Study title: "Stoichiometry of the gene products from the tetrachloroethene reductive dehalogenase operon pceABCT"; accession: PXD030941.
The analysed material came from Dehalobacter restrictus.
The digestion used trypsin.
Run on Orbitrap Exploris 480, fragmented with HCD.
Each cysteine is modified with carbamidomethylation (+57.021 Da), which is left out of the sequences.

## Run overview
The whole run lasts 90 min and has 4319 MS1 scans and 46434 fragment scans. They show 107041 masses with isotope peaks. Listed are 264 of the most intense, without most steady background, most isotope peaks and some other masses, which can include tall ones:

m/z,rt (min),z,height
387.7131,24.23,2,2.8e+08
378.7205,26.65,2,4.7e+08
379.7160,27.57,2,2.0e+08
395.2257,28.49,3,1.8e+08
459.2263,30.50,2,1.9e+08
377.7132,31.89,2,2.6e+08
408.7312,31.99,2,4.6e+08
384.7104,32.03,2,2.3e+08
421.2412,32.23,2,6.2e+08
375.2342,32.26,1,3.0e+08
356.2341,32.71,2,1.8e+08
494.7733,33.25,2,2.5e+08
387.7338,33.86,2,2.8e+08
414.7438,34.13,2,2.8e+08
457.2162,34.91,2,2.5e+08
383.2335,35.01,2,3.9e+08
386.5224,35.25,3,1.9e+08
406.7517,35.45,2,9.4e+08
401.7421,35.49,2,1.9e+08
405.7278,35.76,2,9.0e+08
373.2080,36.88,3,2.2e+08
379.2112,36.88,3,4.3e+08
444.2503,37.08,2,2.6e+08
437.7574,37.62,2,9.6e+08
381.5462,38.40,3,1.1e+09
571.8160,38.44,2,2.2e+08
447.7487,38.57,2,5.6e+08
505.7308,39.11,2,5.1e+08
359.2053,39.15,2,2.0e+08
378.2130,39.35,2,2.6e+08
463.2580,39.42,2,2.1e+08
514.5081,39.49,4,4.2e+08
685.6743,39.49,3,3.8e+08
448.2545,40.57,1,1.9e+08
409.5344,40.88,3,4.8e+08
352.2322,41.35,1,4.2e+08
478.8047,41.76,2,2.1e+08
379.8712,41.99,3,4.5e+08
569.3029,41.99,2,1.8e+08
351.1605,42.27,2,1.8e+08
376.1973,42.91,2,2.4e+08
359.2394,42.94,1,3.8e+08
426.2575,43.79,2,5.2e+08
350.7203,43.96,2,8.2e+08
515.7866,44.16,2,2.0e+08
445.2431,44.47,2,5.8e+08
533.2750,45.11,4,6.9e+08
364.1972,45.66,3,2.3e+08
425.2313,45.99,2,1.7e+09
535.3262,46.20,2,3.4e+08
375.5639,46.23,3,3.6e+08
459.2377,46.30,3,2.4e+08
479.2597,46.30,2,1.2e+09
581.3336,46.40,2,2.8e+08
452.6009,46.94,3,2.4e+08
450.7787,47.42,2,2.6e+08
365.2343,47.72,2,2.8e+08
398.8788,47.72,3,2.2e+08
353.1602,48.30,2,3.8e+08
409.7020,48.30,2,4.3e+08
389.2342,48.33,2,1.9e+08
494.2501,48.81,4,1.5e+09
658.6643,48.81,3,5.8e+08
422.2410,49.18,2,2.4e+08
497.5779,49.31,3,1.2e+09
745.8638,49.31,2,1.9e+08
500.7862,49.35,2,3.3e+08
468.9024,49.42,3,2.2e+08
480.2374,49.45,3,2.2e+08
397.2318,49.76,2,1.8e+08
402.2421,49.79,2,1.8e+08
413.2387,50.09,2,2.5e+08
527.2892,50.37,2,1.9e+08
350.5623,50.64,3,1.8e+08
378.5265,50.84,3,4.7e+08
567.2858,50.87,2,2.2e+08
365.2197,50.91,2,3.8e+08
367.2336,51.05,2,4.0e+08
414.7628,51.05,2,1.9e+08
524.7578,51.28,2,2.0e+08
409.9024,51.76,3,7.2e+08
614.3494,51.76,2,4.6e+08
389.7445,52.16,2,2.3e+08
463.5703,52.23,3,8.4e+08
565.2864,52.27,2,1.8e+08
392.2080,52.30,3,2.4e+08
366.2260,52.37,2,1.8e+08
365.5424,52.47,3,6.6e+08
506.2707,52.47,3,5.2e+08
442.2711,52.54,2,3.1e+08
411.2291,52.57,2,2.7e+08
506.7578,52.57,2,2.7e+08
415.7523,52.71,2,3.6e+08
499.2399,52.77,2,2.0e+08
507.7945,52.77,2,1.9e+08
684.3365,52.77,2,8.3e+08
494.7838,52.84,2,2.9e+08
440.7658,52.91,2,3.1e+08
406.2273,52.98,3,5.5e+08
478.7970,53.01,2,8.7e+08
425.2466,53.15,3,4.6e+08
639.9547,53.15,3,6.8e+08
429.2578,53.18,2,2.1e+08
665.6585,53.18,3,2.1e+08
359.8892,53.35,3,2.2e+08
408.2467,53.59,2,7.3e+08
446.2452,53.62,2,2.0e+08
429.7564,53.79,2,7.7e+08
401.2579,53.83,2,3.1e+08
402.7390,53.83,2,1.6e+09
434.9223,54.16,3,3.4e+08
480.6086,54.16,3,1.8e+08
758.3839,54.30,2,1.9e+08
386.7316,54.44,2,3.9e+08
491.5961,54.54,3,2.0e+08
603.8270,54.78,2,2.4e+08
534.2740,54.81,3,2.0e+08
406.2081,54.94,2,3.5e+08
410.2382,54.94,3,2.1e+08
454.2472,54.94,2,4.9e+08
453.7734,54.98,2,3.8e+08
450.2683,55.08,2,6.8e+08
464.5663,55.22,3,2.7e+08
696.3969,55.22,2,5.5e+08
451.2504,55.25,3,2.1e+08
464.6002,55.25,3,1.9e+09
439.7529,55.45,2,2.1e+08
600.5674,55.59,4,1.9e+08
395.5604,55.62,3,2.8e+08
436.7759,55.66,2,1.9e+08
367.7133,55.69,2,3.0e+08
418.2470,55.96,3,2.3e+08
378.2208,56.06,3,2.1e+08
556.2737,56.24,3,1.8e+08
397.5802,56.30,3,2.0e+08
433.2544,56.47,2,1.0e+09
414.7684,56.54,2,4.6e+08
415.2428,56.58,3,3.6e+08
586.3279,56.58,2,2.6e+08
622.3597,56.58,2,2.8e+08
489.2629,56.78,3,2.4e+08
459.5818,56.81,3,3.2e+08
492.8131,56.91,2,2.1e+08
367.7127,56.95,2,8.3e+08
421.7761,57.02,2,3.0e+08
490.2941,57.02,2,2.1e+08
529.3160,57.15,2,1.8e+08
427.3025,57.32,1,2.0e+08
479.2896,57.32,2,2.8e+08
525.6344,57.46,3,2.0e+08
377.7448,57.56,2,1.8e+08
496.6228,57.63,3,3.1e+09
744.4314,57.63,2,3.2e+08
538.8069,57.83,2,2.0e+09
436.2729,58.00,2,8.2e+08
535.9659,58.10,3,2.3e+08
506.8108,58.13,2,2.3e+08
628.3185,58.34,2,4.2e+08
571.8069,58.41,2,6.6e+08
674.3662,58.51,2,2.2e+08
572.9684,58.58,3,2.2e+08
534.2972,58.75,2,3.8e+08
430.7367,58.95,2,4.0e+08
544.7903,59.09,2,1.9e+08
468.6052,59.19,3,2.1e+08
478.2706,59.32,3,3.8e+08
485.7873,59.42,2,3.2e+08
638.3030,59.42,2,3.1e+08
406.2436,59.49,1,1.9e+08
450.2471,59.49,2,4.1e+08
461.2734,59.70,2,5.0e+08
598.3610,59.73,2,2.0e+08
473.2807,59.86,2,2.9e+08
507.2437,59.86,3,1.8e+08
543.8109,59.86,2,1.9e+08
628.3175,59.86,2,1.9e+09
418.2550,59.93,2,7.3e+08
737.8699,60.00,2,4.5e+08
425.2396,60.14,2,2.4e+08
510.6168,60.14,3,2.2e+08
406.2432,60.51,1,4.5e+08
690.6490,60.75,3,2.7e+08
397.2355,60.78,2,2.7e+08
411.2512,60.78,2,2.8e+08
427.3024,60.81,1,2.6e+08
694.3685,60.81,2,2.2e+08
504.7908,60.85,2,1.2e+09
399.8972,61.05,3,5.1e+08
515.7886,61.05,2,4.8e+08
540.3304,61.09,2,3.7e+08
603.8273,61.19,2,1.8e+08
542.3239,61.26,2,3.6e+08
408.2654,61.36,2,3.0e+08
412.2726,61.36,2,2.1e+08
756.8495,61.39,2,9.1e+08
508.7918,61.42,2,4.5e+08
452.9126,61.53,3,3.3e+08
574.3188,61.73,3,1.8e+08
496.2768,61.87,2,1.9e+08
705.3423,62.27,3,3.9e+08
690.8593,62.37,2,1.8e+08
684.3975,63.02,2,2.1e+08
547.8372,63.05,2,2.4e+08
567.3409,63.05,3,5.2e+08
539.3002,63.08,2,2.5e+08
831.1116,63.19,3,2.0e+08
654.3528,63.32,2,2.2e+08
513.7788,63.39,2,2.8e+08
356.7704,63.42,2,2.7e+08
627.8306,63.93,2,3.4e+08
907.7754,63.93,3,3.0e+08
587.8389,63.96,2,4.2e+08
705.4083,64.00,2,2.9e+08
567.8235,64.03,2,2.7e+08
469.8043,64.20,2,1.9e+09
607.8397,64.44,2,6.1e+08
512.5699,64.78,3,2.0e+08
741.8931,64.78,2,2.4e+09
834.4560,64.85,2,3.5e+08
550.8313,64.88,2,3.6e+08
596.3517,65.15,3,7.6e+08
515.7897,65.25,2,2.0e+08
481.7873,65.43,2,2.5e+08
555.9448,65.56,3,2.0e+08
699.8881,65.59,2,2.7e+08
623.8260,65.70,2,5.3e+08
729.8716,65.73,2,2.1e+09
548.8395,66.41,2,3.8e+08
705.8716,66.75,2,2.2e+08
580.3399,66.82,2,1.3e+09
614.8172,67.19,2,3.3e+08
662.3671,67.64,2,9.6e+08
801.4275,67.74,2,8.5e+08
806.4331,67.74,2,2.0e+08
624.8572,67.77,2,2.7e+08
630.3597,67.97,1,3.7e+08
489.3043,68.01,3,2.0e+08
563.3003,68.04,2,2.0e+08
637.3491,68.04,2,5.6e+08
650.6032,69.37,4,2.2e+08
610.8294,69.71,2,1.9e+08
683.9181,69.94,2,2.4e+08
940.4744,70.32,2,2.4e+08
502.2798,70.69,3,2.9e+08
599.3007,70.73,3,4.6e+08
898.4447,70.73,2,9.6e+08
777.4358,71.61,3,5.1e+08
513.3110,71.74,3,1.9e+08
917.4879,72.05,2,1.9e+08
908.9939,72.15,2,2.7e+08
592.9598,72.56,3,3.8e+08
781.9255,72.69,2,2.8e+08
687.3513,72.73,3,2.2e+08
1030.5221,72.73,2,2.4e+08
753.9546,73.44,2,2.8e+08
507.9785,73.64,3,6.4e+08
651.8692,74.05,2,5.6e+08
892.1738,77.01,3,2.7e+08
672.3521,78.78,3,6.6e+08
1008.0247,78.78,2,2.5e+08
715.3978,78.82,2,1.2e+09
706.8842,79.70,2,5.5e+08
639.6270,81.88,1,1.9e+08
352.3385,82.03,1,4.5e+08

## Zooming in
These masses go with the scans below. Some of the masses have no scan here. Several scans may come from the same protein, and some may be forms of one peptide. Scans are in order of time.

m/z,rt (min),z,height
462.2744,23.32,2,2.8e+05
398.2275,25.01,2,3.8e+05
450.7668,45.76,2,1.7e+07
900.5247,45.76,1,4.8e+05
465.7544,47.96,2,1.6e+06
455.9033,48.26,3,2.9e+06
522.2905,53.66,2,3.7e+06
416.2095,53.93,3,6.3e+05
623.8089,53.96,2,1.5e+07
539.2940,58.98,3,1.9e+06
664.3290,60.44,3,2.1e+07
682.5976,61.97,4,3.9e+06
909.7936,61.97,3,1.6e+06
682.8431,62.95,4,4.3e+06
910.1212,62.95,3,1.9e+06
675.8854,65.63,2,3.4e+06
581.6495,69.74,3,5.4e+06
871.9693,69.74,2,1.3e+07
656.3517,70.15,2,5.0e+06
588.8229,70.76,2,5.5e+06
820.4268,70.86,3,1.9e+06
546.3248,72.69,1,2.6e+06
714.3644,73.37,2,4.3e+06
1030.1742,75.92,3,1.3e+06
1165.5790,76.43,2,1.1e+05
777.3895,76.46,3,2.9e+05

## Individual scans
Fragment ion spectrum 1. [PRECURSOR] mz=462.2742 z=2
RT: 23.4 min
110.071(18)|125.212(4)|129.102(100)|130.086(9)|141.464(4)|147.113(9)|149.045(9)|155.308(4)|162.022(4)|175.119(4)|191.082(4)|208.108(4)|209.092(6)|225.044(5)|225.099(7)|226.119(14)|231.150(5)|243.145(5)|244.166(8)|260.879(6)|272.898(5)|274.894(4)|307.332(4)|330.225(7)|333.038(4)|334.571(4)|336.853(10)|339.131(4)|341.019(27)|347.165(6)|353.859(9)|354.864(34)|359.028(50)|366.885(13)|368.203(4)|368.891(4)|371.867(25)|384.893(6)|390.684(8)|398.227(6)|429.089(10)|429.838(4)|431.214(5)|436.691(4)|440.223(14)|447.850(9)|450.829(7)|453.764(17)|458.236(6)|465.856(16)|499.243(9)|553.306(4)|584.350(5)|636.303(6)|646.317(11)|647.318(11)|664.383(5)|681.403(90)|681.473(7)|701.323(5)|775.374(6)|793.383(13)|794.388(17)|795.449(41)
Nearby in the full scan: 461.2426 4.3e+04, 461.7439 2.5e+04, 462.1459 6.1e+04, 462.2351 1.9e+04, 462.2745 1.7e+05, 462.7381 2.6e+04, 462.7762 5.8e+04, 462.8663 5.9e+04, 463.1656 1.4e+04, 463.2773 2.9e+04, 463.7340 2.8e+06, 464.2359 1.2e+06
Peaks accounted for: y1 +K 147.113; y2 +P 244.166; y5 +RPS 584.350; y6 +P 681.403; y7 +N 795.449; y7(2+) 398.227; b2 +KN 243.145; y1-18 129.102; y1-17 130.086; y6-17 664.383; b2-17 226.119; precursor-17(2+) 453.764; int(NPR) 368.203
Best match: KNPRPSPK
Match confidence: 80%
Lower-ranked matches: anything else 20%
From: Adaptor protein MecA (GQ588_11480, A0A857DL45), if the peptide is right

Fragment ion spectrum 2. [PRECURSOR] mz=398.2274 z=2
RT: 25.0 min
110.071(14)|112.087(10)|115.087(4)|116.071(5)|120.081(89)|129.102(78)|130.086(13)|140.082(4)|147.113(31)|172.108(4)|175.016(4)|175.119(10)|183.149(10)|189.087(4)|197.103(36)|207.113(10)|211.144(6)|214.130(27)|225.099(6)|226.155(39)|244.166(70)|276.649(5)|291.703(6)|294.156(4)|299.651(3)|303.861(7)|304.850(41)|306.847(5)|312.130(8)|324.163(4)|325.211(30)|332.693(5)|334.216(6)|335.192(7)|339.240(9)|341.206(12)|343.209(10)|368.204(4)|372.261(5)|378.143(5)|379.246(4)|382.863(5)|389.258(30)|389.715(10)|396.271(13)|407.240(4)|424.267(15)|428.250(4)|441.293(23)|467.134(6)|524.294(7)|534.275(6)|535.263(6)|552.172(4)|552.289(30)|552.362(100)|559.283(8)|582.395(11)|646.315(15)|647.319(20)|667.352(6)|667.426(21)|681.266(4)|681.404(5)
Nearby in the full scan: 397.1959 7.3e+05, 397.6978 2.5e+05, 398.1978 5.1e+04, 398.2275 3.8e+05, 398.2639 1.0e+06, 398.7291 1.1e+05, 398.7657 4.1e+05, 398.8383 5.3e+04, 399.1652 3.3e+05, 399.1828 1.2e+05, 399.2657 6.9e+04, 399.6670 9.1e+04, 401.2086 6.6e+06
Peaks accounted for: y1 +K 147.113; y2 +P 244.166; y4 +PS 428.250; y6 +PR 681.404; y6(2+) 341.206; b3 +NPR 368.204; b5 +PS 552.289; b5(2+) 276.649; y1-18 129.102; y1-17 130.086; y2-18 226.155; y6-17(2+) 332.693; b5-18 534.275; b5-17 535.263; a5 524.294; precursor-17(2+) 389.715; immonium R-17 112.087
Best match: NPRPSPK
Match confidence: 85%
Lower-ranked matches: anything else 15%
From: Adaptor protein MecA (GQ588_11480, A0A857DL45)

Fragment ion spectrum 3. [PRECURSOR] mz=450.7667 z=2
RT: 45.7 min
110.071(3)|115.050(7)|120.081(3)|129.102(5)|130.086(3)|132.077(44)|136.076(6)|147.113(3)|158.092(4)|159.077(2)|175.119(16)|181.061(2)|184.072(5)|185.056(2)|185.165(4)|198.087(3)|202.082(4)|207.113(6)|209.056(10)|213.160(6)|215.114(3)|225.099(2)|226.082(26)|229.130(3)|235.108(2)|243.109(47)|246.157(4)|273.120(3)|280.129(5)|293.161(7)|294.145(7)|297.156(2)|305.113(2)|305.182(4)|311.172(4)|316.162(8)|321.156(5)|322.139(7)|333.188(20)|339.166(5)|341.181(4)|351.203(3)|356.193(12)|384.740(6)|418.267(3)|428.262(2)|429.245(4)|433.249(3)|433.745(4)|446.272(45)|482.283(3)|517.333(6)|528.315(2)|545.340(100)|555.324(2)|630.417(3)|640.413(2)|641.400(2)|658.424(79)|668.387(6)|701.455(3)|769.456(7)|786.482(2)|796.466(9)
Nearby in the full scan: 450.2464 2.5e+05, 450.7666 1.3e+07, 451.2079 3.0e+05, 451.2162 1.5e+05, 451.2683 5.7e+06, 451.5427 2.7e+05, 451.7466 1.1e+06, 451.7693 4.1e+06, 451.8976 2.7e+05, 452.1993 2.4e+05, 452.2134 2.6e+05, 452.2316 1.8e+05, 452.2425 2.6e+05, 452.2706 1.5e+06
Peaks accounted for: y1 +R 175.119; y2 +A 246.157; y3 +S 333.188; y4 +L 446.272; y5 +V 545.340; y6 +I 658.424; y7 +Q 786.482; b2 +NQ 243.109; b3 +I 356.193; y1-17 158.092; y2-17 229.130; y3-17 316.162; y4-18 428.262; y4-17 429.245; y5-17 528.315; y6-18 640.413; y6-17 641.400; y7-17 769.456; y7-18(2+) 384.740; b2-18 225.099; b2-17 226.082; b3-17 339.166; a2 215.114; int(SA) 159.077; int(IV-28) 185.165; int(IV) 213.160
Best match: NQIVLSAR
Match confidence: 99%
From: 2-isopropylmalate synthase (leuA, A0A857DJ76)

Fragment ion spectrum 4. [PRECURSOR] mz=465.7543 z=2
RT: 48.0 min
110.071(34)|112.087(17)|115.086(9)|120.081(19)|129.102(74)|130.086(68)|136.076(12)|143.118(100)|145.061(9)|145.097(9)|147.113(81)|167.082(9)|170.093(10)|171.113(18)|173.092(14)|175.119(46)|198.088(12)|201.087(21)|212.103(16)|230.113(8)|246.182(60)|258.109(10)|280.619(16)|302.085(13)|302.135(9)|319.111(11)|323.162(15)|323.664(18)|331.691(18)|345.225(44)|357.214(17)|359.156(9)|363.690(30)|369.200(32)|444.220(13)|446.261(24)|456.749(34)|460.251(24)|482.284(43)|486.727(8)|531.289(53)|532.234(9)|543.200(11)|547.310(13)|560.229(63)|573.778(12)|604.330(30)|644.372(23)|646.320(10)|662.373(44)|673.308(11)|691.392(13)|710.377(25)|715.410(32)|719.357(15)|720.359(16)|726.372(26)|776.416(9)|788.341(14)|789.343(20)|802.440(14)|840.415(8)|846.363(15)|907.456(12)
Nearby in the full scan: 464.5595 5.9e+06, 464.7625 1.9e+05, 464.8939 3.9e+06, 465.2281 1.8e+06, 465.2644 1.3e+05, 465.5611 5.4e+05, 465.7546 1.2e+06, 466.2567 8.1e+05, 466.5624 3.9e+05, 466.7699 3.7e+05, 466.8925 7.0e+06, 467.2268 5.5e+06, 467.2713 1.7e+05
Peaks accounted for: y1 +R 175.119; y3 +IG 345.225; y4 +D 460.251; y5 +A 531.289; y6 +L 644.372; y7 +A 715.410; y8 +S 802.440; b2-18 198.088; precursor-18(2+) 456.749; immonium R-17 112.087
Best match: QSALADIGR
Match confidence: 99%
From: ATP synthase subunit b (atpF, A0A857DMS8)

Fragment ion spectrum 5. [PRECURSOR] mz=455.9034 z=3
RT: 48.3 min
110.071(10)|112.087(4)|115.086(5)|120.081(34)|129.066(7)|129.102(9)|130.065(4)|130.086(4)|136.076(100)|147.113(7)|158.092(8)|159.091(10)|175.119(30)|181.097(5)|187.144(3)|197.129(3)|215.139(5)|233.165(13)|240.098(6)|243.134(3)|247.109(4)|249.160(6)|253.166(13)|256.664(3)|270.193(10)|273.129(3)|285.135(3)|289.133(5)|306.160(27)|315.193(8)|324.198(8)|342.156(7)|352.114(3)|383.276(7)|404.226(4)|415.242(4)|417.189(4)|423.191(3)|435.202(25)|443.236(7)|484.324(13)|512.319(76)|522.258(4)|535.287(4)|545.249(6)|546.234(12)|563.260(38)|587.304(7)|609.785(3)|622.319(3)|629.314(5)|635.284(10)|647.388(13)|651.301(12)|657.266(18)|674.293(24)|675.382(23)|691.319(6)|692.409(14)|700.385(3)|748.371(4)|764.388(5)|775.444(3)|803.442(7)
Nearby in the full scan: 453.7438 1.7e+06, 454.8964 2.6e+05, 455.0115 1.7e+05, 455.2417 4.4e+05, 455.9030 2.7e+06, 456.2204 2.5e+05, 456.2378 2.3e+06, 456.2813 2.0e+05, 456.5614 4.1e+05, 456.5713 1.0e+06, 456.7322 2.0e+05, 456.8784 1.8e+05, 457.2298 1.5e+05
Peaks accounted for: y1 +R 175.119; y2 +M 306.160; y3 +E 435.202; y4 +Q 563.260; y5 +Q 691.319; b2 +IR 270.193; b3 +L 383.276; b4 +E 512.319; b4(2+) 256.664; b5 +Y 675.382; b6 +Q 803.442; y1-17 158.092; y2-17 289.133; y3-18 417.189; y4-18 545.249; y4-17 546.234; y4-18(2+) 273.129; y5-17 674.293; b2-17 253.166; b8-17(2+) 522.258; a4 484.324; a5 647.388; a6 775.444; int(LE-28) 215.139; int(LE) 243.134; immonium R-17 112.087; immonium Y 136.076
Best match: IRLEYQQEMR
Match confidence: 99%
From: ATP synthase subunit b (atpF, A0A857DMS8)

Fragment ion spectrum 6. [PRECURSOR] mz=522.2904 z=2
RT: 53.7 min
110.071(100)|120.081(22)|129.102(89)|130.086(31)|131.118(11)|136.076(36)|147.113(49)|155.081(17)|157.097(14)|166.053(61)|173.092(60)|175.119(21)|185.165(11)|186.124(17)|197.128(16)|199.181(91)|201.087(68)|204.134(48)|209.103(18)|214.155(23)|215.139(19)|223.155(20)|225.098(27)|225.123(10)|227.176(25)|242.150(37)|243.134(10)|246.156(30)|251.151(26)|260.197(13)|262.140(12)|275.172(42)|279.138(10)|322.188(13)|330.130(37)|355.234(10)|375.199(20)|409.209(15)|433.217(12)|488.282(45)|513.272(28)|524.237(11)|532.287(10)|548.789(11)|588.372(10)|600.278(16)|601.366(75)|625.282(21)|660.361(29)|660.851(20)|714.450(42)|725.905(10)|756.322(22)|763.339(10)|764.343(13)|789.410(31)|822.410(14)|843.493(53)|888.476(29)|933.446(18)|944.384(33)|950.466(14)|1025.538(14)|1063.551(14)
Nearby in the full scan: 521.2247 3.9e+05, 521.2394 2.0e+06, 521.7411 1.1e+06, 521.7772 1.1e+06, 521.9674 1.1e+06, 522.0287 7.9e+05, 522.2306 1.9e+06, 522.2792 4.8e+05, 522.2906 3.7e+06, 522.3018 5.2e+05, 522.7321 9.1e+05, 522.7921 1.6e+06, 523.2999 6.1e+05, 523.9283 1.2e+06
Peaks accounted for: y1 +R 175.119; y2 +A 246.156; y3 +E 375.199; y4 +L 488.282; y5 +I 601.366; y6 +I 714.450; y7 +E 843.493; b2 +AE 201.087; b3 +E 330.130; a2 173.092
Best match: AEEIILEAR
Match confidence: 99%
From: ATP synthase subunit b (atpF, A0A857DMS8)
Probable second peptide in the scan: ILQIAHVESANIAGK (3+, m/z 521.97): y1 147.113; y2 204.134; b2 227.176; y3 275.172; b3 355.234; y8 789.410; y9 888.476; y10 1025.538

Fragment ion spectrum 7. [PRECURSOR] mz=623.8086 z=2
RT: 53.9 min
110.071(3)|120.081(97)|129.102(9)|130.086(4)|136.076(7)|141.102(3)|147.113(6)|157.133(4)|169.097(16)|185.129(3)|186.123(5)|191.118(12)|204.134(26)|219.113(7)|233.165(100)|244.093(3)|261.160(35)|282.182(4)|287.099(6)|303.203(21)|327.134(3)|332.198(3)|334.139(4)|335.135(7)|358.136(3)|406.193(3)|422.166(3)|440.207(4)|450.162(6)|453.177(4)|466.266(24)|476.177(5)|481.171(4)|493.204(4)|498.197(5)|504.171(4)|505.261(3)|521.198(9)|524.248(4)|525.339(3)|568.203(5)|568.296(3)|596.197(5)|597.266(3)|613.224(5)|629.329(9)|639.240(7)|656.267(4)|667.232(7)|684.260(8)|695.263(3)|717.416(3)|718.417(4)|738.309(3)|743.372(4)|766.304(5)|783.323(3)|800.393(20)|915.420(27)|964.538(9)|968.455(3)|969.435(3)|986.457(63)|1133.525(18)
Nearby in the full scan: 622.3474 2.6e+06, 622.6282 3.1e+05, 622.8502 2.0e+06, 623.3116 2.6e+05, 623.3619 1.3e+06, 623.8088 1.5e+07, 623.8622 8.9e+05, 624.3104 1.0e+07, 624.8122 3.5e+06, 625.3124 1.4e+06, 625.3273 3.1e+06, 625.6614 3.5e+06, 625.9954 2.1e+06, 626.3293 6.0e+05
Peaks accounted for: y1 +K 147.113; y2 +G 204.134; y3 +V 303.203; y4 +Y 466.266; y5 +Y 629.329; y6 +N 743.372; y7 +G 800.393; y8 +D 915.420; y9 +A 986.457; y10 +F 1133.525; b2 +IF 261.160; b3 +A 332.198; y1-18 129.102; y1-17 130.086; y2-18 186.123; y9-18 968.455; y9-17 969.435; a2 233.165; int(FA-28) 191.118; int(FA) 219.113; int(ADG) 244.093; int(DGN) 287.099; int(YY) 327.134; int(FAD) 334.139; int(GNY) 335.135; int(ADGN) 358.136; int(DGNY) 450.162; int(GNYY) 498.197; immonium F 120.081; immonium Y 136.076
Best match: IFADGNYYVGK
Match confidence: 99%
From: 2-isopropylmalate synthase (leuA, A0A857DJ76)

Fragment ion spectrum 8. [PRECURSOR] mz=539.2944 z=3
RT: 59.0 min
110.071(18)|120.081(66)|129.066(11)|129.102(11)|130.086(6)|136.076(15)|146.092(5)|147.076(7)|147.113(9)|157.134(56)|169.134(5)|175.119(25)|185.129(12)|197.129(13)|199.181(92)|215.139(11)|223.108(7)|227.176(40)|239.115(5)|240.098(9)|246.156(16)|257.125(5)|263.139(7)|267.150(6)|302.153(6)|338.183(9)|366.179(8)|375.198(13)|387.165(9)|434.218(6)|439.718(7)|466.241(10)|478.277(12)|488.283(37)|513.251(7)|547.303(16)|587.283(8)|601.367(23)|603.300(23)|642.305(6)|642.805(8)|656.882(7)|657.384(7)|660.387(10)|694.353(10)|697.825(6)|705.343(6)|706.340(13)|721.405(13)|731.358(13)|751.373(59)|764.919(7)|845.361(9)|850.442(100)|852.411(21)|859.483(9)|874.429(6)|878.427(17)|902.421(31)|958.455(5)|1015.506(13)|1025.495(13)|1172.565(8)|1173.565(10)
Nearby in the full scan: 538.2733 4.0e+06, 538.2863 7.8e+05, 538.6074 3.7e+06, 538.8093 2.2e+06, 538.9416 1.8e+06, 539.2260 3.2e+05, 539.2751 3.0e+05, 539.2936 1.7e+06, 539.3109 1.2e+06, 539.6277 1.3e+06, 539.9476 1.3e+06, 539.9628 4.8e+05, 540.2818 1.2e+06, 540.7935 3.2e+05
Relative to scan 6, the neutral mass is about 572.30 Da heavier. Shared peaks include scan 6's y1, y2, y3, y4 and y5. Moved by the same mass: that scan's b3 to 902.421 (b8 here).
Peaks accounted for: y1 +R 175.119; y2 +A 246.156; y3 +E 375.198; y4 +L 488.283; y5 +I 601.367; y11(2+) 656.882; y12(2+) +E 721.405; y13(2+) +S 764.919; b8 902.421; b9 +I 1015.506; a2 147.076; a8 874.429; y11(2+) iso1 657.384
Best match: SSELRAEEIILEAR
Match confidence: 99%
From: ATP synthase subunit b (atpF, A0A857DMS8)
Probable second peptide in the scan: LIVGSEGVFR (2+, m/z 538.81): b2 227.176; y4 478.277; y6 694.353; y7 751.373; y8 850.442

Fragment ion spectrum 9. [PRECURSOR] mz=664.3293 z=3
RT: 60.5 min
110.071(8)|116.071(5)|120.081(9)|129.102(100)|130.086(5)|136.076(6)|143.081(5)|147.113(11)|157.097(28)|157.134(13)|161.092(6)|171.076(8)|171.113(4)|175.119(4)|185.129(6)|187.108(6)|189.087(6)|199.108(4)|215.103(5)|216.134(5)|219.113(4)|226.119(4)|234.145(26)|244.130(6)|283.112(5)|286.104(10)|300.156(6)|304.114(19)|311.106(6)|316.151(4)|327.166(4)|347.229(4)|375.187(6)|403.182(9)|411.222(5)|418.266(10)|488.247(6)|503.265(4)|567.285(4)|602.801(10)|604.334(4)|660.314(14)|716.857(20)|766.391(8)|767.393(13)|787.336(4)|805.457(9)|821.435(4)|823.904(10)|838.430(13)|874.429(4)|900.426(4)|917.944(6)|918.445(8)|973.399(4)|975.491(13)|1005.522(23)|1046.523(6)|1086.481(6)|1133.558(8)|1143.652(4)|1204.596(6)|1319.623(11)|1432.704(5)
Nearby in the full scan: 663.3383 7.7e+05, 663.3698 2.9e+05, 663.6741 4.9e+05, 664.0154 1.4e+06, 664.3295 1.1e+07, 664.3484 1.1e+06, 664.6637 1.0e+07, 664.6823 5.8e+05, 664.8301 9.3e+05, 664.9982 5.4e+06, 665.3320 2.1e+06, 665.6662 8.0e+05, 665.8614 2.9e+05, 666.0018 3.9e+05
Peaks accounted for: no ion series assigned
Best match: unassigned

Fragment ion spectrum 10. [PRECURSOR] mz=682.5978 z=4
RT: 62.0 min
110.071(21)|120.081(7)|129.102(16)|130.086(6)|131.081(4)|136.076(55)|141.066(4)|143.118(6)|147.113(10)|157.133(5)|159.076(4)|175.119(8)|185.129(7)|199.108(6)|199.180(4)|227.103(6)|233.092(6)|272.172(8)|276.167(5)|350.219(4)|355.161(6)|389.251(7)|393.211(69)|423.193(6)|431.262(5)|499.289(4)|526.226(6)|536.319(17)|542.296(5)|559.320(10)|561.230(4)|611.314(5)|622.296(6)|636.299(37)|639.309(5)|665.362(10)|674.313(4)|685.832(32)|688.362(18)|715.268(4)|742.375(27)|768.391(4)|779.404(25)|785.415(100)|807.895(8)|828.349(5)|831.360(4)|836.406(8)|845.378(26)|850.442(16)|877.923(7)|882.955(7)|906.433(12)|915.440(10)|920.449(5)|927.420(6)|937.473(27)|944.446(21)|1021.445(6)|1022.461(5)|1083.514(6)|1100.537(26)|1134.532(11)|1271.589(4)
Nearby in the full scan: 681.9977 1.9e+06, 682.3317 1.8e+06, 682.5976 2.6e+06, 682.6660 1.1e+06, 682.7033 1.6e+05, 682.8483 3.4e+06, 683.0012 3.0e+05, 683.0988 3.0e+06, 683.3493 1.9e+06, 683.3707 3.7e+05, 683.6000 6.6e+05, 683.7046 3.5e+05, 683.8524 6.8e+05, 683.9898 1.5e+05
Peaks accounted for: y1 +K 147.113; y4 +NGI 431.262; y5 +Q 559.320; y6 +E 688.362; y7 +P 785.415; y7(2+) 393.211; b4 499.289; b8 1021.445; b9 +L 1134.532; b10 +H 1271.589; b10(2+) 636.299; b11(2+) +V 685.832; b12(2+) +L 742.375; b13(2+) +M 807.895; b14(2+) +G 836.406; b16(2+) +TG 915.440; y1-18 129.102; y1-17 130.086; y5-17 542.296; y7-17 768.391; b2-18(2+) 120.081; b15-18(2+) 877.923; int(GT-28) 131.081; int(GT-18) 141.066; int(GT) 159.076; int(PE-28) 199.108; int(PE) 227.103; int(LHV) 350.219; int(PEQ) 355.161; int(PEQNG) 526.226; int(PEQNGI) 639.309; immonium H 110.071; immonium Y 136.076
Best match: KQEIYDEDLHVLMGTGIPEQNGIK
Match confidence: 99%
From: 2-isopropylmalate synthase (leuA, A0A857DJ76)
Probable second peptide in the scan: IPGENYNGVYSANEFLTR (3+, m/z 682.00): y1 175.119; y2 276.167; y3 389.251; y4 536.319; y5 665.362; b6 674.313; y6 779.404; b8 845.378; y7 850.442; y8 937.473; b9 944.446; y9 1100.537

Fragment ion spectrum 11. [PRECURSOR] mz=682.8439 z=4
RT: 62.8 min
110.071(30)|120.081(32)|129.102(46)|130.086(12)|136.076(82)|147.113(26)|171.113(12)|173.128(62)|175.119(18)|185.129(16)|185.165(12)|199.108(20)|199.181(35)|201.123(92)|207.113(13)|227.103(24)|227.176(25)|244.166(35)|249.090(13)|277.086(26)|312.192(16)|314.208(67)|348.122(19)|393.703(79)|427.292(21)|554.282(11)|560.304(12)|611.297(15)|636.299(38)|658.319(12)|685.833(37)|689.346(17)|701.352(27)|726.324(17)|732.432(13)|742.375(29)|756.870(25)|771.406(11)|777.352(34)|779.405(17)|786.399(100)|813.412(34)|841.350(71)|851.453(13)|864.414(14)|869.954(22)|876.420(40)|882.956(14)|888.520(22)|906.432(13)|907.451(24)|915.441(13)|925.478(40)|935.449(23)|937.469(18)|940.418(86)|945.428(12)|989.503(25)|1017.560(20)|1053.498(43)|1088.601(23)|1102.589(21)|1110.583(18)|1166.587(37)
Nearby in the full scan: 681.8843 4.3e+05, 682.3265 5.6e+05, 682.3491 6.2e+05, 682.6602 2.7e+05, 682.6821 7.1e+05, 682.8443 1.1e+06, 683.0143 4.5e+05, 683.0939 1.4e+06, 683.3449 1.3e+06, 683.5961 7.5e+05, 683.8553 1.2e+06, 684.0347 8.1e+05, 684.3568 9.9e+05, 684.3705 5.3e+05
Against scan 10, the neutral mass is about 0.98 Da heavier. The peaks in common include scan 10's b10(2+), b11(2+), b12(2+), b16(2+) and y1. Moved by the same mass, divided by the ion's charge: scan 10's y5 to 560.304, y6 to 689.346, y7 to 786.399, y7(2+) to 393.703.
Peaks accounted for: y1 +K 147.113; y5 560.304; y6 +E 689.346; y7 +P 786.399; y7(2+) 393.703; b10(2+) 636.299; b11(2+) +V 685.833; b12(2+) +L 742.375; b16(2+) 915.441; y1-18 129.102; y1-17 130.086; b2-18(2+) 120.081; immonium H 110.071; immonium Y 136.076
Best match: KQEIYDEDLHVLMGTGIPEQN[Deamidated]GIK
Match confidence: 75%
Lower-ranked matches: KQEIYDEDLHVLMGTGIPEQ[Deamidated]NGIK 5%; anything else 20%
From: 2-isopropylmalate synthase (leuA, A0A857DJ76)

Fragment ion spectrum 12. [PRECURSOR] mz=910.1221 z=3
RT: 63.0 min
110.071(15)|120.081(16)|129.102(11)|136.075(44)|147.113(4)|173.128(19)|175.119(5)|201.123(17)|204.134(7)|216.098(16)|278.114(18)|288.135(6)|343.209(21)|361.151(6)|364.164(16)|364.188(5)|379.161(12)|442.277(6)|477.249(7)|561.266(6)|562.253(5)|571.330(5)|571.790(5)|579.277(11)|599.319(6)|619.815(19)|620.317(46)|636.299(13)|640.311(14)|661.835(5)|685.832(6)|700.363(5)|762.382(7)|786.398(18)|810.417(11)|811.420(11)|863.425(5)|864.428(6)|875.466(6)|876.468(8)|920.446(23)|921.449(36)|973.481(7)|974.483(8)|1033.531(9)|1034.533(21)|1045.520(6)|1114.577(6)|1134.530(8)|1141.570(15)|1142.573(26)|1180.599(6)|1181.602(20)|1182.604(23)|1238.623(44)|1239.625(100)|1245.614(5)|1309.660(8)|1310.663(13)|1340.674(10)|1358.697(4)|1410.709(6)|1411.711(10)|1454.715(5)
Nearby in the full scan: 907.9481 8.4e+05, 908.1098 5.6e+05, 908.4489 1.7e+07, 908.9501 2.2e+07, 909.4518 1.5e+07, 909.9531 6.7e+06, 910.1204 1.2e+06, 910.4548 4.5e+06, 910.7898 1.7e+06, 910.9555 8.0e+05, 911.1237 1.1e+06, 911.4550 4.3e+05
Relative to scan 10, this peptide measures about 0.98 Da heavier. Recurring here: scan 10's b9, b10(2+), b11(2+) and y1. Shifted by that mass: that scan's y7 to 786.398.
Peaks accounted for: y1 +K 147.113; y7 786.398; y11 1114.577; y12 +M 1245.614; y13 +L 1358.697; b9 1134.530; b10(2+) +H 636.299; b11(2+) +V 685.832; y1-18 129.102; b2-18(2+) 120.081; immonium H 110.071; immonium Y 136.075
Best match: KQEIYDEDLHVLMGTGIPEQN[Deamidated]GIK
Match confidence: 60%
Lower-ranked matches: KQEIYDEDLHVLMGTGIPEQ[Deamidated]NGIK 5%; anything else 35%
From: 2-isopropylmalate synthase (leuA, A0A857DJ76), if the peptide is right

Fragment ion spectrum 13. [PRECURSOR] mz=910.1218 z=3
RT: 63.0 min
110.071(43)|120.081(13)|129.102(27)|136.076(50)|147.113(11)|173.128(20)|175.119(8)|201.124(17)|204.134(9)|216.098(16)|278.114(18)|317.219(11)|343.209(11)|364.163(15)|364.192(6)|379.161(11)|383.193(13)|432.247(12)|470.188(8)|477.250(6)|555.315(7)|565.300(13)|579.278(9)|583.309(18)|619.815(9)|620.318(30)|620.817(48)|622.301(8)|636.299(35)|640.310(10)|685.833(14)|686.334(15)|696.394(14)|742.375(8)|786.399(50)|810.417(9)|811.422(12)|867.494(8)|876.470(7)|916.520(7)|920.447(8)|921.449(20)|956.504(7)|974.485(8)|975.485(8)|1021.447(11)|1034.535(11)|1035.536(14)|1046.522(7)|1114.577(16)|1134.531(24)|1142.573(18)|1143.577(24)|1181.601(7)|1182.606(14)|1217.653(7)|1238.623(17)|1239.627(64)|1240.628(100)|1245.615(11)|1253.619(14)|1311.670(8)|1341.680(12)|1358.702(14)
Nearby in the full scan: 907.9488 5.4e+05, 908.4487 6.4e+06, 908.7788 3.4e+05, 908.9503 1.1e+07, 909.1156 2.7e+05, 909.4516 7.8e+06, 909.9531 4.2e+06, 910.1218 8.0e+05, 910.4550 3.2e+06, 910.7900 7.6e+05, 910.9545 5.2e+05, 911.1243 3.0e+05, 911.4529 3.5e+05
Relative to scan 10, the neutral mass is about 0.98 Da heavier. The peaks in common include that scan's b8, b9, b10(2+), b11(2+), b12(2+) and y1. Moved by the same mass: scan 10's y4 to 432.247, y7 to 786.399.
Peaks accounted for: y1 +K 147.113; y3 +GI 317.219; y4 +N[Deamidated] 432.247; y7 +PEQ 786.399; y9 +GI 956.504; y11 +GT 1114.577; y12 +M 1245.615; y13 +L 1358.702; b8 1021.447; b9 +L 1134.531; b10(2+) +H 636.299; b11(2+) +V 685.833; b12(2+) +L 742.375; y1-18 129.102; y13-17 1341.680; b2-18(2+) 120.081; int(GTG) 216.098; int(PEQN[Deamidated]) 470.188; immonium H 110.071; immonium Y 136.076; b11(2+) iso1 686.334
Best match: KQEIYDEDLHVLMGTGIPEQN[Deamidated]GIK
Match confidence: 90%
From: 2-isopropylmalate synthase (leuA, A0A857DJ76)

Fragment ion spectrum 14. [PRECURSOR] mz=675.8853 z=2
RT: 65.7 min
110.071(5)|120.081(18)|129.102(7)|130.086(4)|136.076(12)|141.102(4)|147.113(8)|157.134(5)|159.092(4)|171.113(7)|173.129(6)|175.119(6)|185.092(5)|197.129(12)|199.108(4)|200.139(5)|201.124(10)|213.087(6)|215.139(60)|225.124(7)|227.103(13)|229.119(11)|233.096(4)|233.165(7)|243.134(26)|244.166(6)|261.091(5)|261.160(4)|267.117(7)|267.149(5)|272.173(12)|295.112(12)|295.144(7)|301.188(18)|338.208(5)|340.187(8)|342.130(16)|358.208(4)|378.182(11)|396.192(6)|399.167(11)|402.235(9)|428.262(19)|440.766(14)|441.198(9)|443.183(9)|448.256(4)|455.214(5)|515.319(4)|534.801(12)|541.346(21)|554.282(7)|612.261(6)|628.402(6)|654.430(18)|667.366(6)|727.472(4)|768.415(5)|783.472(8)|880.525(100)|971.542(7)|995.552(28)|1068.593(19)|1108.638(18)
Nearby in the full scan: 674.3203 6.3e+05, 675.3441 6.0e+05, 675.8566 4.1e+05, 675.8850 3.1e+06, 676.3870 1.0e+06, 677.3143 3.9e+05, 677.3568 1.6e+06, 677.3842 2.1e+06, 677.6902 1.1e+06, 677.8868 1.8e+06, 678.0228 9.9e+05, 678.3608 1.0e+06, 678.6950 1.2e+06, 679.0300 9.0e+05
Peaks accounted for: y1 +R 175.119; y2 +P 272.173; y4 +GV 428.262; y5 +I 541.346; y6 +I 654.430; y7 +E 783.472; y8 +P 880.525; y8(2+) 440.766; y9 +D 995.552; y10 +I 1108.638; b2 +EI 243.134; b2-18 225.124; b3-18 338.208; a2 215.139; precursor-17(2+) 667.366; int(IG) 171.113; int(DP-28) 185.092; int(VP) 197.129; int(PE-28) 199.108; int(ID-28) 201.124; int(DP) 213.087; int(PE) 227.103; int(ID) 229.119; int(PEI) 340.187; int(DPE) 342.130; int(IDPE) 455.214
Best match: EIIDPEIIGVPR
Match confidence: 99%
From: 2-isopropylmalate synthase (leuA, A0A857DJ76)

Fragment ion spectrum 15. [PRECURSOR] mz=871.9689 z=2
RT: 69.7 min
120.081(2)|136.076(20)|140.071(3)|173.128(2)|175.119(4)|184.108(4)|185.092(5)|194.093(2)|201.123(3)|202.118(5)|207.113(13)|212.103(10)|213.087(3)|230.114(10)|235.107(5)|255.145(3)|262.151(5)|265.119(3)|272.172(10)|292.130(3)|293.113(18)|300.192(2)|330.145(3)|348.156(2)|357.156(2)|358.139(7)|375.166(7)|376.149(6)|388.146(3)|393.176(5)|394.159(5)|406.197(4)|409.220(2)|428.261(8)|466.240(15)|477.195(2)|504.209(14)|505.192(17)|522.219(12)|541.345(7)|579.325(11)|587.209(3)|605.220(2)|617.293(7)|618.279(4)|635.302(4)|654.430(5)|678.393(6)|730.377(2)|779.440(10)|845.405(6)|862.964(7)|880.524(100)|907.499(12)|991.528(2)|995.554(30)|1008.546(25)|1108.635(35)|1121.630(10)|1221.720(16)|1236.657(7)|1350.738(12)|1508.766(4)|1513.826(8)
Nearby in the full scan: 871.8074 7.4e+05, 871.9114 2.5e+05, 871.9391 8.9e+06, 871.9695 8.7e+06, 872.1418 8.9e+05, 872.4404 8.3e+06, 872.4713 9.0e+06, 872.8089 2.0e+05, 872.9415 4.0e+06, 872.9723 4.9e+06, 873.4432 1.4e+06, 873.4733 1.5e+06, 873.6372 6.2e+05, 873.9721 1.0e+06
Against scan 14, this peptide measures about 392.17 Da heavier. Shared peaks include scan 14's y1, y2, y4, y5, y6, y8, y9 and y10. Moved by the same mass: that scan's b2 to 635.302 (b5 here).
Peaks accounted for: y1 +R 175.119; y2 +P 272.172; y4 +GV 428.261; y5 +I 541.345; y6 +I 654.430; y8 +PE 880.524; y9 +D 995.554; y10 +I 1108.635; y11 +I 1221.720; y13 +YE 1513.826; b2 +QT 230.114; b3 +Y 393.176; b4 +E 522.219; b5 +I 635.302; y2-17 255.145; b2-18 212.103; b2-17 213.087; b3-18 375.166; b3-17 376.149; b4-18 504.209; b4-17 505.192; b5-18 617.293; b5-17 618.279; b6-18 730.377; b7-18 845.405; a2 202.118; precursor-18(2+) 862.964; int(TY) 265.119; int(YE) 293.113; int(TYE) 394.159; int(YEI) 406.197; immonium Y 136.076
Best match: QTYEIIDPEIIGVPR
Match confidence: 99%
From: 2-isopropylmalate synthase (leuA, A0A857DJ76)

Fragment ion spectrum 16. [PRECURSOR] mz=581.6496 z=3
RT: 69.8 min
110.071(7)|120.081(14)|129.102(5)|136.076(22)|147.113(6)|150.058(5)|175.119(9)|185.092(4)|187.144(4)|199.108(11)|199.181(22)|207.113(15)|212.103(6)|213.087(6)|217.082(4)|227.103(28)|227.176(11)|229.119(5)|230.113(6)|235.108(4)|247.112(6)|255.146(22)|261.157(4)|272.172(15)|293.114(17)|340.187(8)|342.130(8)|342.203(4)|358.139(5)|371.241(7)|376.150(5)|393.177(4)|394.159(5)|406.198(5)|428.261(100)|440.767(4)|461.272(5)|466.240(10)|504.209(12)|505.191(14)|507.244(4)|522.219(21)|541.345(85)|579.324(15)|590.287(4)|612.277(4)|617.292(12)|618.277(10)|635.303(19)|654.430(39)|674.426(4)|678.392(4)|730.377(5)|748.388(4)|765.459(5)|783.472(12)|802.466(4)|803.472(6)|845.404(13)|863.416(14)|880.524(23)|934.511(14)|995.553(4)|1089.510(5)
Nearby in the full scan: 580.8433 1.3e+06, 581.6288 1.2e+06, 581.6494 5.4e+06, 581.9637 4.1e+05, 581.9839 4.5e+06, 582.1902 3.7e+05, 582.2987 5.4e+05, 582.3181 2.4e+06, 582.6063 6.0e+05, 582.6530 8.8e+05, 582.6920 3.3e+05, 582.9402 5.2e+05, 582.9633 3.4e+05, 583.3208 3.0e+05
Same neutral mass as scan 15, at another charge and at about the same time. Shared peaks include scan 15's b5, y1, y2, y4, y5, y6, y8 and y9.
Peaks accounted for: y1 +R 175.119; y2 +P 272.172; y3 +V 371.241; y4 +G 428.261; y5 +I 541.345; y6 +I 654.430; y7 +E 783.472; y8 +P 880.524; y8(2+) 440.767; y9 +D 995.553; b2 +QT 230.113; b3 +Y 393.177; b4 +E 522.219; b5 +I 635.303; b6 +I 748.388; b7 +D 863.416; b9 +PE 1089.510; y2-17 255.146; y7-18 765.459; b2-18 212.103; b2-17 213.087; b3-17 376.150; b4-18 504.209; b4-17 505.191; b5-18 617.292; b5-17 618.277; b6-18 730.377; b7-18 845.404; int(PE-28) 199.108; int(II-28) 199.181; int(PE) 227.103; int(II) 227.176; int(ID) 229.119; int(YE) 293.114; int(PEI) 340.187; int(DPE) 342.130; int(IID) 342.203; int(TYE) 394.159; int(YEI) 406.198; int(TYEI) 507.244; immonium Y 136.076
Best match: QTYEIIDPEIIGVPR
Match confidence: 99%
From: 2-isopropylmalate synthase (leuA, A0A857DJ76)

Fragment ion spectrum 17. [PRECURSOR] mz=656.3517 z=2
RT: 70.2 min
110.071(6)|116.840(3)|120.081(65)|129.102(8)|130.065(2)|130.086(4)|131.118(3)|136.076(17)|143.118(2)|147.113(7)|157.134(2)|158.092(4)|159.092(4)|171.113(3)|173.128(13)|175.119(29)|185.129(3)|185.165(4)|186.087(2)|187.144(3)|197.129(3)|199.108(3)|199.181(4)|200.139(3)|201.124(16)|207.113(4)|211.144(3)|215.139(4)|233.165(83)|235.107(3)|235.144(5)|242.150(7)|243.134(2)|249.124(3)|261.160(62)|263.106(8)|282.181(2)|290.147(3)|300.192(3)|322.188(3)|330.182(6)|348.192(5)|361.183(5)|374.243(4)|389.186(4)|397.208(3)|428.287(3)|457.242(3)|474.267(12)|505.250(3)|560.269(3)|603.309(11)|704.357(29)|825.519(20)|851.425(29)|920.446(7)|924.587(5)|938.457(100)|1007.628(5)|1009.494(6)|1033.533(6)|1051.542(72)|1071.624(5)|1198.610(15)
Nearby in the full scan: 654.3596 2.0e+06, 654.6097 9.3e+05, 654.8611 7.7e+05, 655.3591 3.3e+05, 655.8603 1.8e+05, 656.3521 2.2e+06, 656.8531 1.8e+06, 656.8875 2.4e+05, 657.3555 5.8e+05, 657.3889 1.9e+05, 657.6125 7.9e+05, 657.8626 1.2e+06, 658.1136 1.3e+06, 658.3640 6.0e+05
Peaks accounted for: y1 +R 175.119; y2 +D 290.147; y3 +A 361.183; y4 +L 474.267; y5 +E 603.309; y6 +T 704.357; y7 +F 851.425; y8 +S 938.457; y9 +I 1051.542; y10 +F 1198.610; b2 +IF 261.160; b3 +I 374.243; y1-17 158.092; y4-17 457.242; y8-18 920.446; y9-18 1033.533; a2 233.165; int(LA-28) 157.134; int(IS-28) 173.128; int(LA) 185.129; int(IS) 201.124; int(SF-28) 207.113; int(EL-28) 215.139; int(SF) 235.107; int(EL) 243.134; int(FT) 249.124; int(FIS-18) 330.182; int(FIS) 348.192; immonium F 120.081
Best match: IFISFTELADR
Match confidence: 99%
From: Adaptor protein MecA (GQ588_11480, A0A857DL45)

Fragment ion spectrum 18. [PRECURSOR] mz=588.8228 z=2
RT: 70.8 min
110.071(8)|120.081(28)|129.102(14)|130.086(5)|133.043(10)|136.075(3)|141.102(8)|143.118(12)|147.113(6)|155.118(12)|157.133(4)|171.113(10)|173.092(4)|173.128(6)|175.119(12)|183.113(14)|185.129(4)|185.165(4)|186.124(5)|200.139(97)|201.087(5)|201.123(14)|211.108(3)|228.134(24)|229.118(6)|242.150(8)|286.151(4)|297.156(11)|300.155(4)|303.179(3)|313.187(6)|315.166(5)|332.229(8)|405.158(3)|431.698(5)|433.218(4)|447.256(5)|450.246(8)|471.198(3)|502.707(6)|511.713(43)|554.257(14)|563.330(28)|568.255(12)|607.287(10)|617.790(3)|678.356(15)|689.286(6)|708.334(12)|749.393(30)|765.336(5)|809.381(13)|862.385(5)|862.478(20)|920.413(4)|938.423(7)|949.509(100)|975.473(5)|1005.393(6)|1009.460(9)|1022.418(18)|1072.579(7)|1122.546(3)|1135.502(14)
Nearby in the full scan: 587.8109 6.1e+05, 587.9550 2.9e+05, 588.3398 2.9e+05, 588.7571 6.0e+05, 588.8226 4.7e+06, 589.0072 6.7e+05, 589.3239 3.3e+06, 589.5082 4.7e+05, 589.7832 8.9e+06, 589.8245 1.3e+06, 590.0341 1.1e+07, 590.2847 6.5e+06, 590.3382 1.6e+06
Peaks accounted for: y1 +R 175.119; y2 +Q 303.179; y3 +F 450.246; y4 +L 563.330; y5 +D 678.356; y6 +A 749.393; y7 +L 862.478; y8 +S 949.509; b2 +NI 228.134; b3 +S 315.166; y2-17 286.151; y3-17 433.218; b2-17 211.108; b3-18 297.156; a2 200.139; int(LA-28) 157.133; int(IS-28) 173.128; int(IS-18) 183.113; int(LA) 185.129; int(IS) 201.123; int(DL) 229.118; int(LAD) 300.155; immonium F 120.081
Best match: NISLADLFQR
Match confidence: 99%
From: Adaptor protein MecA (GQ588_11480, A0A857DL45)
Probable second peptide in the scan: CPFFHFADIVLAETTCDGKK (4+, m/z 589.78): y1 147.113; y3 332.229; b3 405.158; y4 447.256; y5 607.287; b5 689.286; y6 708.334; y7 809.381; y8 938.423; y9 1009.460; b8 1022.418; y10 1122.546; b9 1135.502

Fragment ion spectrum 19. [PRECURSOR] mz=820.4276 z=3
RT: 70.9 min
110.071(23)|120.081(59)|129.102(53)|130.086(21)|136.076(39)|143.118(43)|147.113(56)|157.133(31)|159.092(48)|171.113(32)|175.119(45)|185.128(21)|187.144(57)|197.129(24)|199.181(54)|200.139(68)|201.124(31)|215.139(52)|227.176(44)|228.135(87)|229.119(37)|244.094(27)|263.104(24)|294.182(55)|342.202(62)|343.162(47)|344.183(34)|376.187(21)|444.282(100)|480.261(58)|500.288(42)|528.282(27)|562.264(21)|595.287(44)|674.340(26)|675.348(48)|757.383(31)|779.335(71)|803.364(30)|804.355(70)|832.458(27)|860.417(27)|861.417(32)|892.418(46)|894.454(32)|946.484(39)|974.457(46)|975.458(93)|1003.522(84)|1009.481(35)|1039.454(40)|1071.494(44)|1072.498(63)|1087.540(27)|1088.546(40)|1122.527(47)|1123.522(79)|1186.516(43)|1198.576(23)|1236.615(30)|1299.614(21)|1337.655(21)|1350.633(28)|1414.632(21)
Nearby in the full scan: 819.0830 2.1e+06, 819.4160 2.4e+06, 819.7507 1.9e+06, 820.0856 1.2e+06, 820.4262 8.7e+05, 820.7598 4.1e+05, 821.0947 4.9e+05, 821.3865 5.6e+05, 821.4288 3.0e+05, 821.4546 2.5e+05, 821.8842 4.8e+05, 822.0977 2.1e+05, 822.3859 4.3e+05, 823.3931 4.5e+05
Peaks accounted for: y1 +K 147.113; y2 +F 294.182; y3(2+) +V 197.129; y8 832.458; y10 +GN 1003.522; b2 +TL 215.139; b3 +E 344.183; y1-18 129.102; y1-17 130.086; a2 187.144; immonium F 120.081
Best match: TLEIQGTEITDAAIGNGPVDAVFK
Match confidence: 90%
From: 2-isopropylmalate synthase (leuA, A0A857DJ76)

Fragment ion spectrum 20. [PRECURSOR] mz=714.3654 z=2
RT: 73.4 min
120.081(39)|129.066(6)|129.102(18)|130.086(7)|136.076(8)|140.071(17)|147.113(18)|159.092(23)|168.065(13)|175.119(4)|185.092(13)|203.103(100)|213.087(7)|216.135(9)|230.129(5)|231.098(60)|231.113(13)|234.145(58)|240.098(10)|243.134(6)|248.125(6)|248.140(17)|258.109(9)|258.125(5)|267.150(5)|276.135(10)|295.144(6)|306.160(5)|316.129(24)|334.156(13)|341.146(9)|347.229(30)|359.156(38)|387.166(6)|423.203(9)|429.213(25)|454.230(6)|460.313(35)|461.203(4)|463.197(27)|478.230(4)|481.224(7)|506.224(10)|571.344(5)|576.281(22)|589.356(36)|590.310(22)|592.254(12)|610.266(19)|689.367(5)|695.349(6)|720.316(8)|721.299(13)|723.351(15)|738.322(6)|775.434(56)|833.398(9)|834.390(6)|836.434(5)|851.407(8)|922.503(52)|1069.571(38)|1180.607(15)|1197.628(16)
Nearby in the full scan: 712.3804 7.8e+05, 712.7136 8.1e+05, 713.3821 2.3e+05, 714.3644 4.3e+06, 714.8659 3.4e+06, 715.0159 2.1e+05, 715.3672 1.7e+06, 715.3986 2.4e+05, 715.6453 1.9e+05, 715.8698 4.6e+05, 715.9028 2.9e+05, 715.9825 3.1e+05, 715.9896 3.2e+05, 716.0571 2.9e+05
Peaks accounted for: y1 +K 147.113; y2 +S 234.145; y3 +I 347.229; y4 +L 460.313; y5 +E 589.356; y6 +W 775.434; y7 +F 922.503; y8 +F 1069.571; y9 +Q 1197.628; b2 +TE 231.098; b3 +Q 359.156; b4 +F 506.224; y1-18 129.102; y1-17 130.086; y2-18 216.135; y5-18 571.344; y9-17 1180.607; y9-18(2+) 590.310; b2-18 213.087; b3-18 341.146; a2 203.103; a4 478.230; int(EQ-18) 240.098; int(EL) 243.134; int(QF-28) 248.140; int(EQ) 258.109; int(FF-28) 267.150; int(QF) 276.135; int(FF) 295.144; int(FW-28) 306.160; int(WE) 316.129; int(FW) 334.156; int(QFF) 423.203; int(WEL) 429.213; int(FWE) 463.197; int(FFW) 481.224; int(FWEL) 576.281; int(FFWE) 610.266; immonium F 120.081; immonium W 159.092
Best match: TEQFFWELISK
Match confidence: 99%
From: Adaptor protein MecA (GQ588_11480, A0A857DL45)

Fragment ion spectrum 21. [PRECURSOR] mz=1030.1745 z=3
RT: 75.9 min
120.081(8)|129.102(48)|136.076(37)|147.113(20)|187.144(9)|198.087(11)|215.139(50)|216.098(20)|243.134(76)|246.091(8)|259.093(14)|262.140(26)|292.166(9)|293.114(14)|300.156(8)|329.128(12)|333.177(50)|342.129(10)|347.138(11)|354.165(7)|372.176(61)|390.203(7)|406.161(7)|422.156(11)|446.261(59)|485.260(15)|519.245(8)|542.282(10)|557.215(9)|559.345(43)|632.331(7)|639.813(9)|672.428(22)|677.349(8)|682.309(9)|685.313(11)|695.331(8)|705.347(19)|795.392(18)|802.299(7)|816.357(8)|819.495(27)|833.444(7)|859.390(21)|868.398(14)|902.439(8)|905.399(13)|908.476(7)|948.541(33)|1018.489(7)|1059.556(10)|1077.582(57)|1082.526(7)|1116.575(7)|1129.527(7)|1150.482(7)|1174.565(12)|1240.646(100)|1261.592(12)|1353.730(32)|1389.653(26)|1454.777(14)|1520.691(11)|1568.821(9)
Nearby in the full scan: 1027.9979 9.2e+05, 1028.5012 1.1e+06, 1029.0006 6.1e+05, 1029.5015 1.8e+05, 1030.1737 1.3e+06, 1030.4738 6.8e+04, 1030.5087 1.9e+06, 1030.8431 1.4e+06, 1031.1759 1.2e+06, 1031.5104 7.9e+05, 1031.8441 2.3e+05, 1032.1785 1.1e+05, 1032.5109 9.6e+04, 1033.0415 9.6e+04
Peaks accounted for: y1 +K 147.113; y2 +D 262.140; y3 +A 333.177; y4 +L 446.261; y5 +L 559.345; y6 +L 672.428; y7 +F 819.495; y8 +E 948.541; y9 +E 1077.582; y10 +Y 1240.646; y11 +L 1353.730; y12 +T 1454.777; y13 +N 1568.821; b2 +LE 243.134; b3 +E 372.176; b4 +L 485.260; b5 +G 542.282; b6 +Y 705.347; b7 +K 833.444; b10 +PED 1174.565; b11 +S 1261.592; b12 +Q 1389.653; b12(2+) 695.331; b13 +M 1520.691; b15(2+) +NT 868.398; y1-18 129.102; b3-18 354.165; b15-18(2+) 859.390; a2 215.139; a6 677.349; int(SQ-18) 198.087; int(SQ) 216.098; int(MN) 246.091; int(EE) 259.093; int(YK) 292.166; int(YE) 293.114; int(ELG) 300.156; int(SQM-18) 329.128; int(PED) 342.129; int(SQM) 347.138; int(EFL) 390.203; int(EEF) 406.161; int(YEE) 422.156; int(EEFL) 519.245; immonium F 120.081; immonium Y 136.076
Best match: LEELGYKPEDSQMNTLYEEFLLLADK
Match confidence: 99%
From: 2-isopropylmalate synthase (leuA, A0A857DJ76)

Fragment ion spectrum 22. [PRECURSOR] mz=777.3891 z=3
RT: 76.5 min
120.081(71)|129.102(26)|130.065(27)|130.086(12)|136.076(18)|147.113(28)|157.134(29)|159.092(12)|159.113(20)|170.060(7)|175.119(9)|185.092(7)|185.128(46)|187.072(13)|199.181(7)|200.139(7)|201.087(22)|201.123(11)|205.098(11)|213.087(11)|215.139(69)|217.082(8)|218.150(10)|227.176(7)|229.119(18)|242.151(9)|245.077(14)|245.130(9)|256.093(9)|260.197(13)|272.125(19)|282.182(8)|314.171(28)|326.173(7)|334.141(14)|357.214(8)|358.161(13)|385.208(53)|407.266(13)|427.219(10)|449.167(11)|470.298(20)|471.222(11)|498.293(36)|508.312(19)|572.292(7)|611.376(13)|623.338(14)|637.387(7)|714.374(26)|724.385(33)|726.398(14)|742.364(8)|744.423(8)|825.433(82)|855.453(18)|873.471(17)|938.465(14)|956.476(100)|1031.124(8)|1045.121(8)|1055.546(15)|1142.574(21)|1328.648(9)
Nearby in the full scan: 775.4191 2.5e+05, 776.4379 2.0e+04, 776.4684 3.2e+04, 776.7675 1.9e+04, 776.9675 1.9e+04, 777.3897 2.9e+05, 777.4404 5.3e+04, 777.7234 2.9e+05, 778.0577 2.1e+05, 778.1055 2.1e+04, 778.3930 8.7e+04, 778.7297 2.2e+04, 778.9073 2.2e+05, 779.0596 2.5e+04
Peaks accounted for: y1 +K 147.113; y2 +L 260.197; y3 +F 407.266; y4 +T 508.312; y5 +D 623.338; y6 +T 724.385; y7 +T 825.433; y8 +M 956.476; y9 +V 1055.546; y10 +S 1142.574; y12 +GE 1328.648; b2 +LA 185.128; b3 +E 314.171; b4 +A 385.208; b5 +I 498.293; b6 +L 611.376; b7 +D 726.398; b8 +E 855.453; y1-18 129.102; y1-17 130.086; y8-18 938.465; a2 157.134; a4 357.214; a5 470.298; int(GE) 187.072; int(IL-28) 199.181; int(AE) 201.087; int(LD-28) 201.123; int(FG) 205.098; int(ES) 217.082; int(IL) 227.176; int(LD) 229.119; int(DE) 245.077; int(AEA) 272.125; int(EFG) 334.141; int(LDE) 358.161; int(DEFG) 449.167; immonium F 120.081
Best match: LAEAILDEFGESVMTTDTFLK
Match confidence: 99%
From: Adaptor protein MecA (GQ588_11480, A0A857DL45)

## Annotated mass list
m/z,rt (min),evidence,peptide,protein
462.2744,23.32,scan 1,KNPRPSPK (uncertain),"Adaptor protein MecA (A0A857DL45), if the peptide is right"
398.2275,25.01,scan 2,NPRPSPK,Adaptor protein MecA (A0A857DL45)
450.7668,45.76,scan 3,NQIVLSAR,leuA
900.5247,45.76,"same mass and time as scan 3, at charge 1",NQIVLSAR,leuA
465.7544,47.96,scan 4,QSALADIGR,atpF
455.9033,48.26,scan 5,IRLEYQQEMR,atpF
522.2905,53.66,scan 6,AEEIILEAR,atpF
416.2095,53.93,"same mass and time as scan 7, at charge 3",IFADGNYYVGK,leuA
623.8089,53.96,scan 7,IFADGNYYVGK,leuA
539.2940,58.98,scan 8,SSELRAEEIILEAR,atpF
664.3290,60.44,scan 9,unknown,-
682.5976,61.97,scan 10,KQEIYDEDLHVLMGTGIPEQNGIK,leuA
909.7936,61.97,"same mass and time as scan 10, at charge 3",KQEIYDEDLHVLMGTGIPEQNGIK,leuA
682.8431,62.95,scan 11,KQEIYDEDLHVLMGTGIPEQN[Deamidated]GIK (site uncertain),leuA
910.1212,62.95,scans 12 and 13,KQEIYDEDLHVLMGTGIPEQN[Deamidated]GIK,leuA
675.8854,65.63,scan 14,EIIDPEIIGVPR,leuA
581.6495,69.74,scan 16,QTYEIIDPEIIGVPR,leuA
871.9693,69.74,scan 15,QTYEIIDPEIIGVPR,leuA
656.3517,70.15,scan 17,IFISFTELADR,Adaptor protein MecA (A0A857DL45)
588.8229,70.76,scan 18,NISLADLFQR,Adaptor protein MecA (A0A857DL45)
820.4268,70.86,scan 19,TLEIQGTEITDAAIGNGPVDAVFK,leuA
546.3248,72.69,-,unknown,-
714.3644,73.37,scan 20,TEQFFWELISK,Adaptor protein MecA (A0A857DL45)
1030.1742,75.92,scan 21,LEELGYKPEDSQMNTLYEEFLLLADK,leuA
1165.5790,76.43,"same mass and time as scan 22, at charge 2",LAEAILDEFGESVMTTDTFLK,Adaptor protein MecA (A0A857DL45)
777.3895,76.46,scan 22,LAEAILDEFGESVMTTDTFLK,Adaptor protein MecA (A0A857DL45)

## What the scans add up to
- Scans 2, 17, 18, 20 and 22: 5 peptides of Adaptor protein MecA (GQ588_11480, A0A857DL45). These scans cover residues 13-33, 37-47, 101-107 and 163-183 of its 207 residues. Scan 1 may belong here too.
- Scans 3, 7, 10, 11, 13, 14, 15, 16, 19 and 21: 7 peptides of 2-isopropylmalate synthase (leuA, A0A857DJ76). These scans cover residues 308-330, 340-389, 408-431 and 465-475 of its 497 residues. Scan 12 may belong here too.
- Scans 4, 5, 6 and 8: 4 peptides of ATP synthase subunit b (atpF, A0A857DMS8). These scans cover residues 81-90, 106-119 and 127-135 of its 185 residues.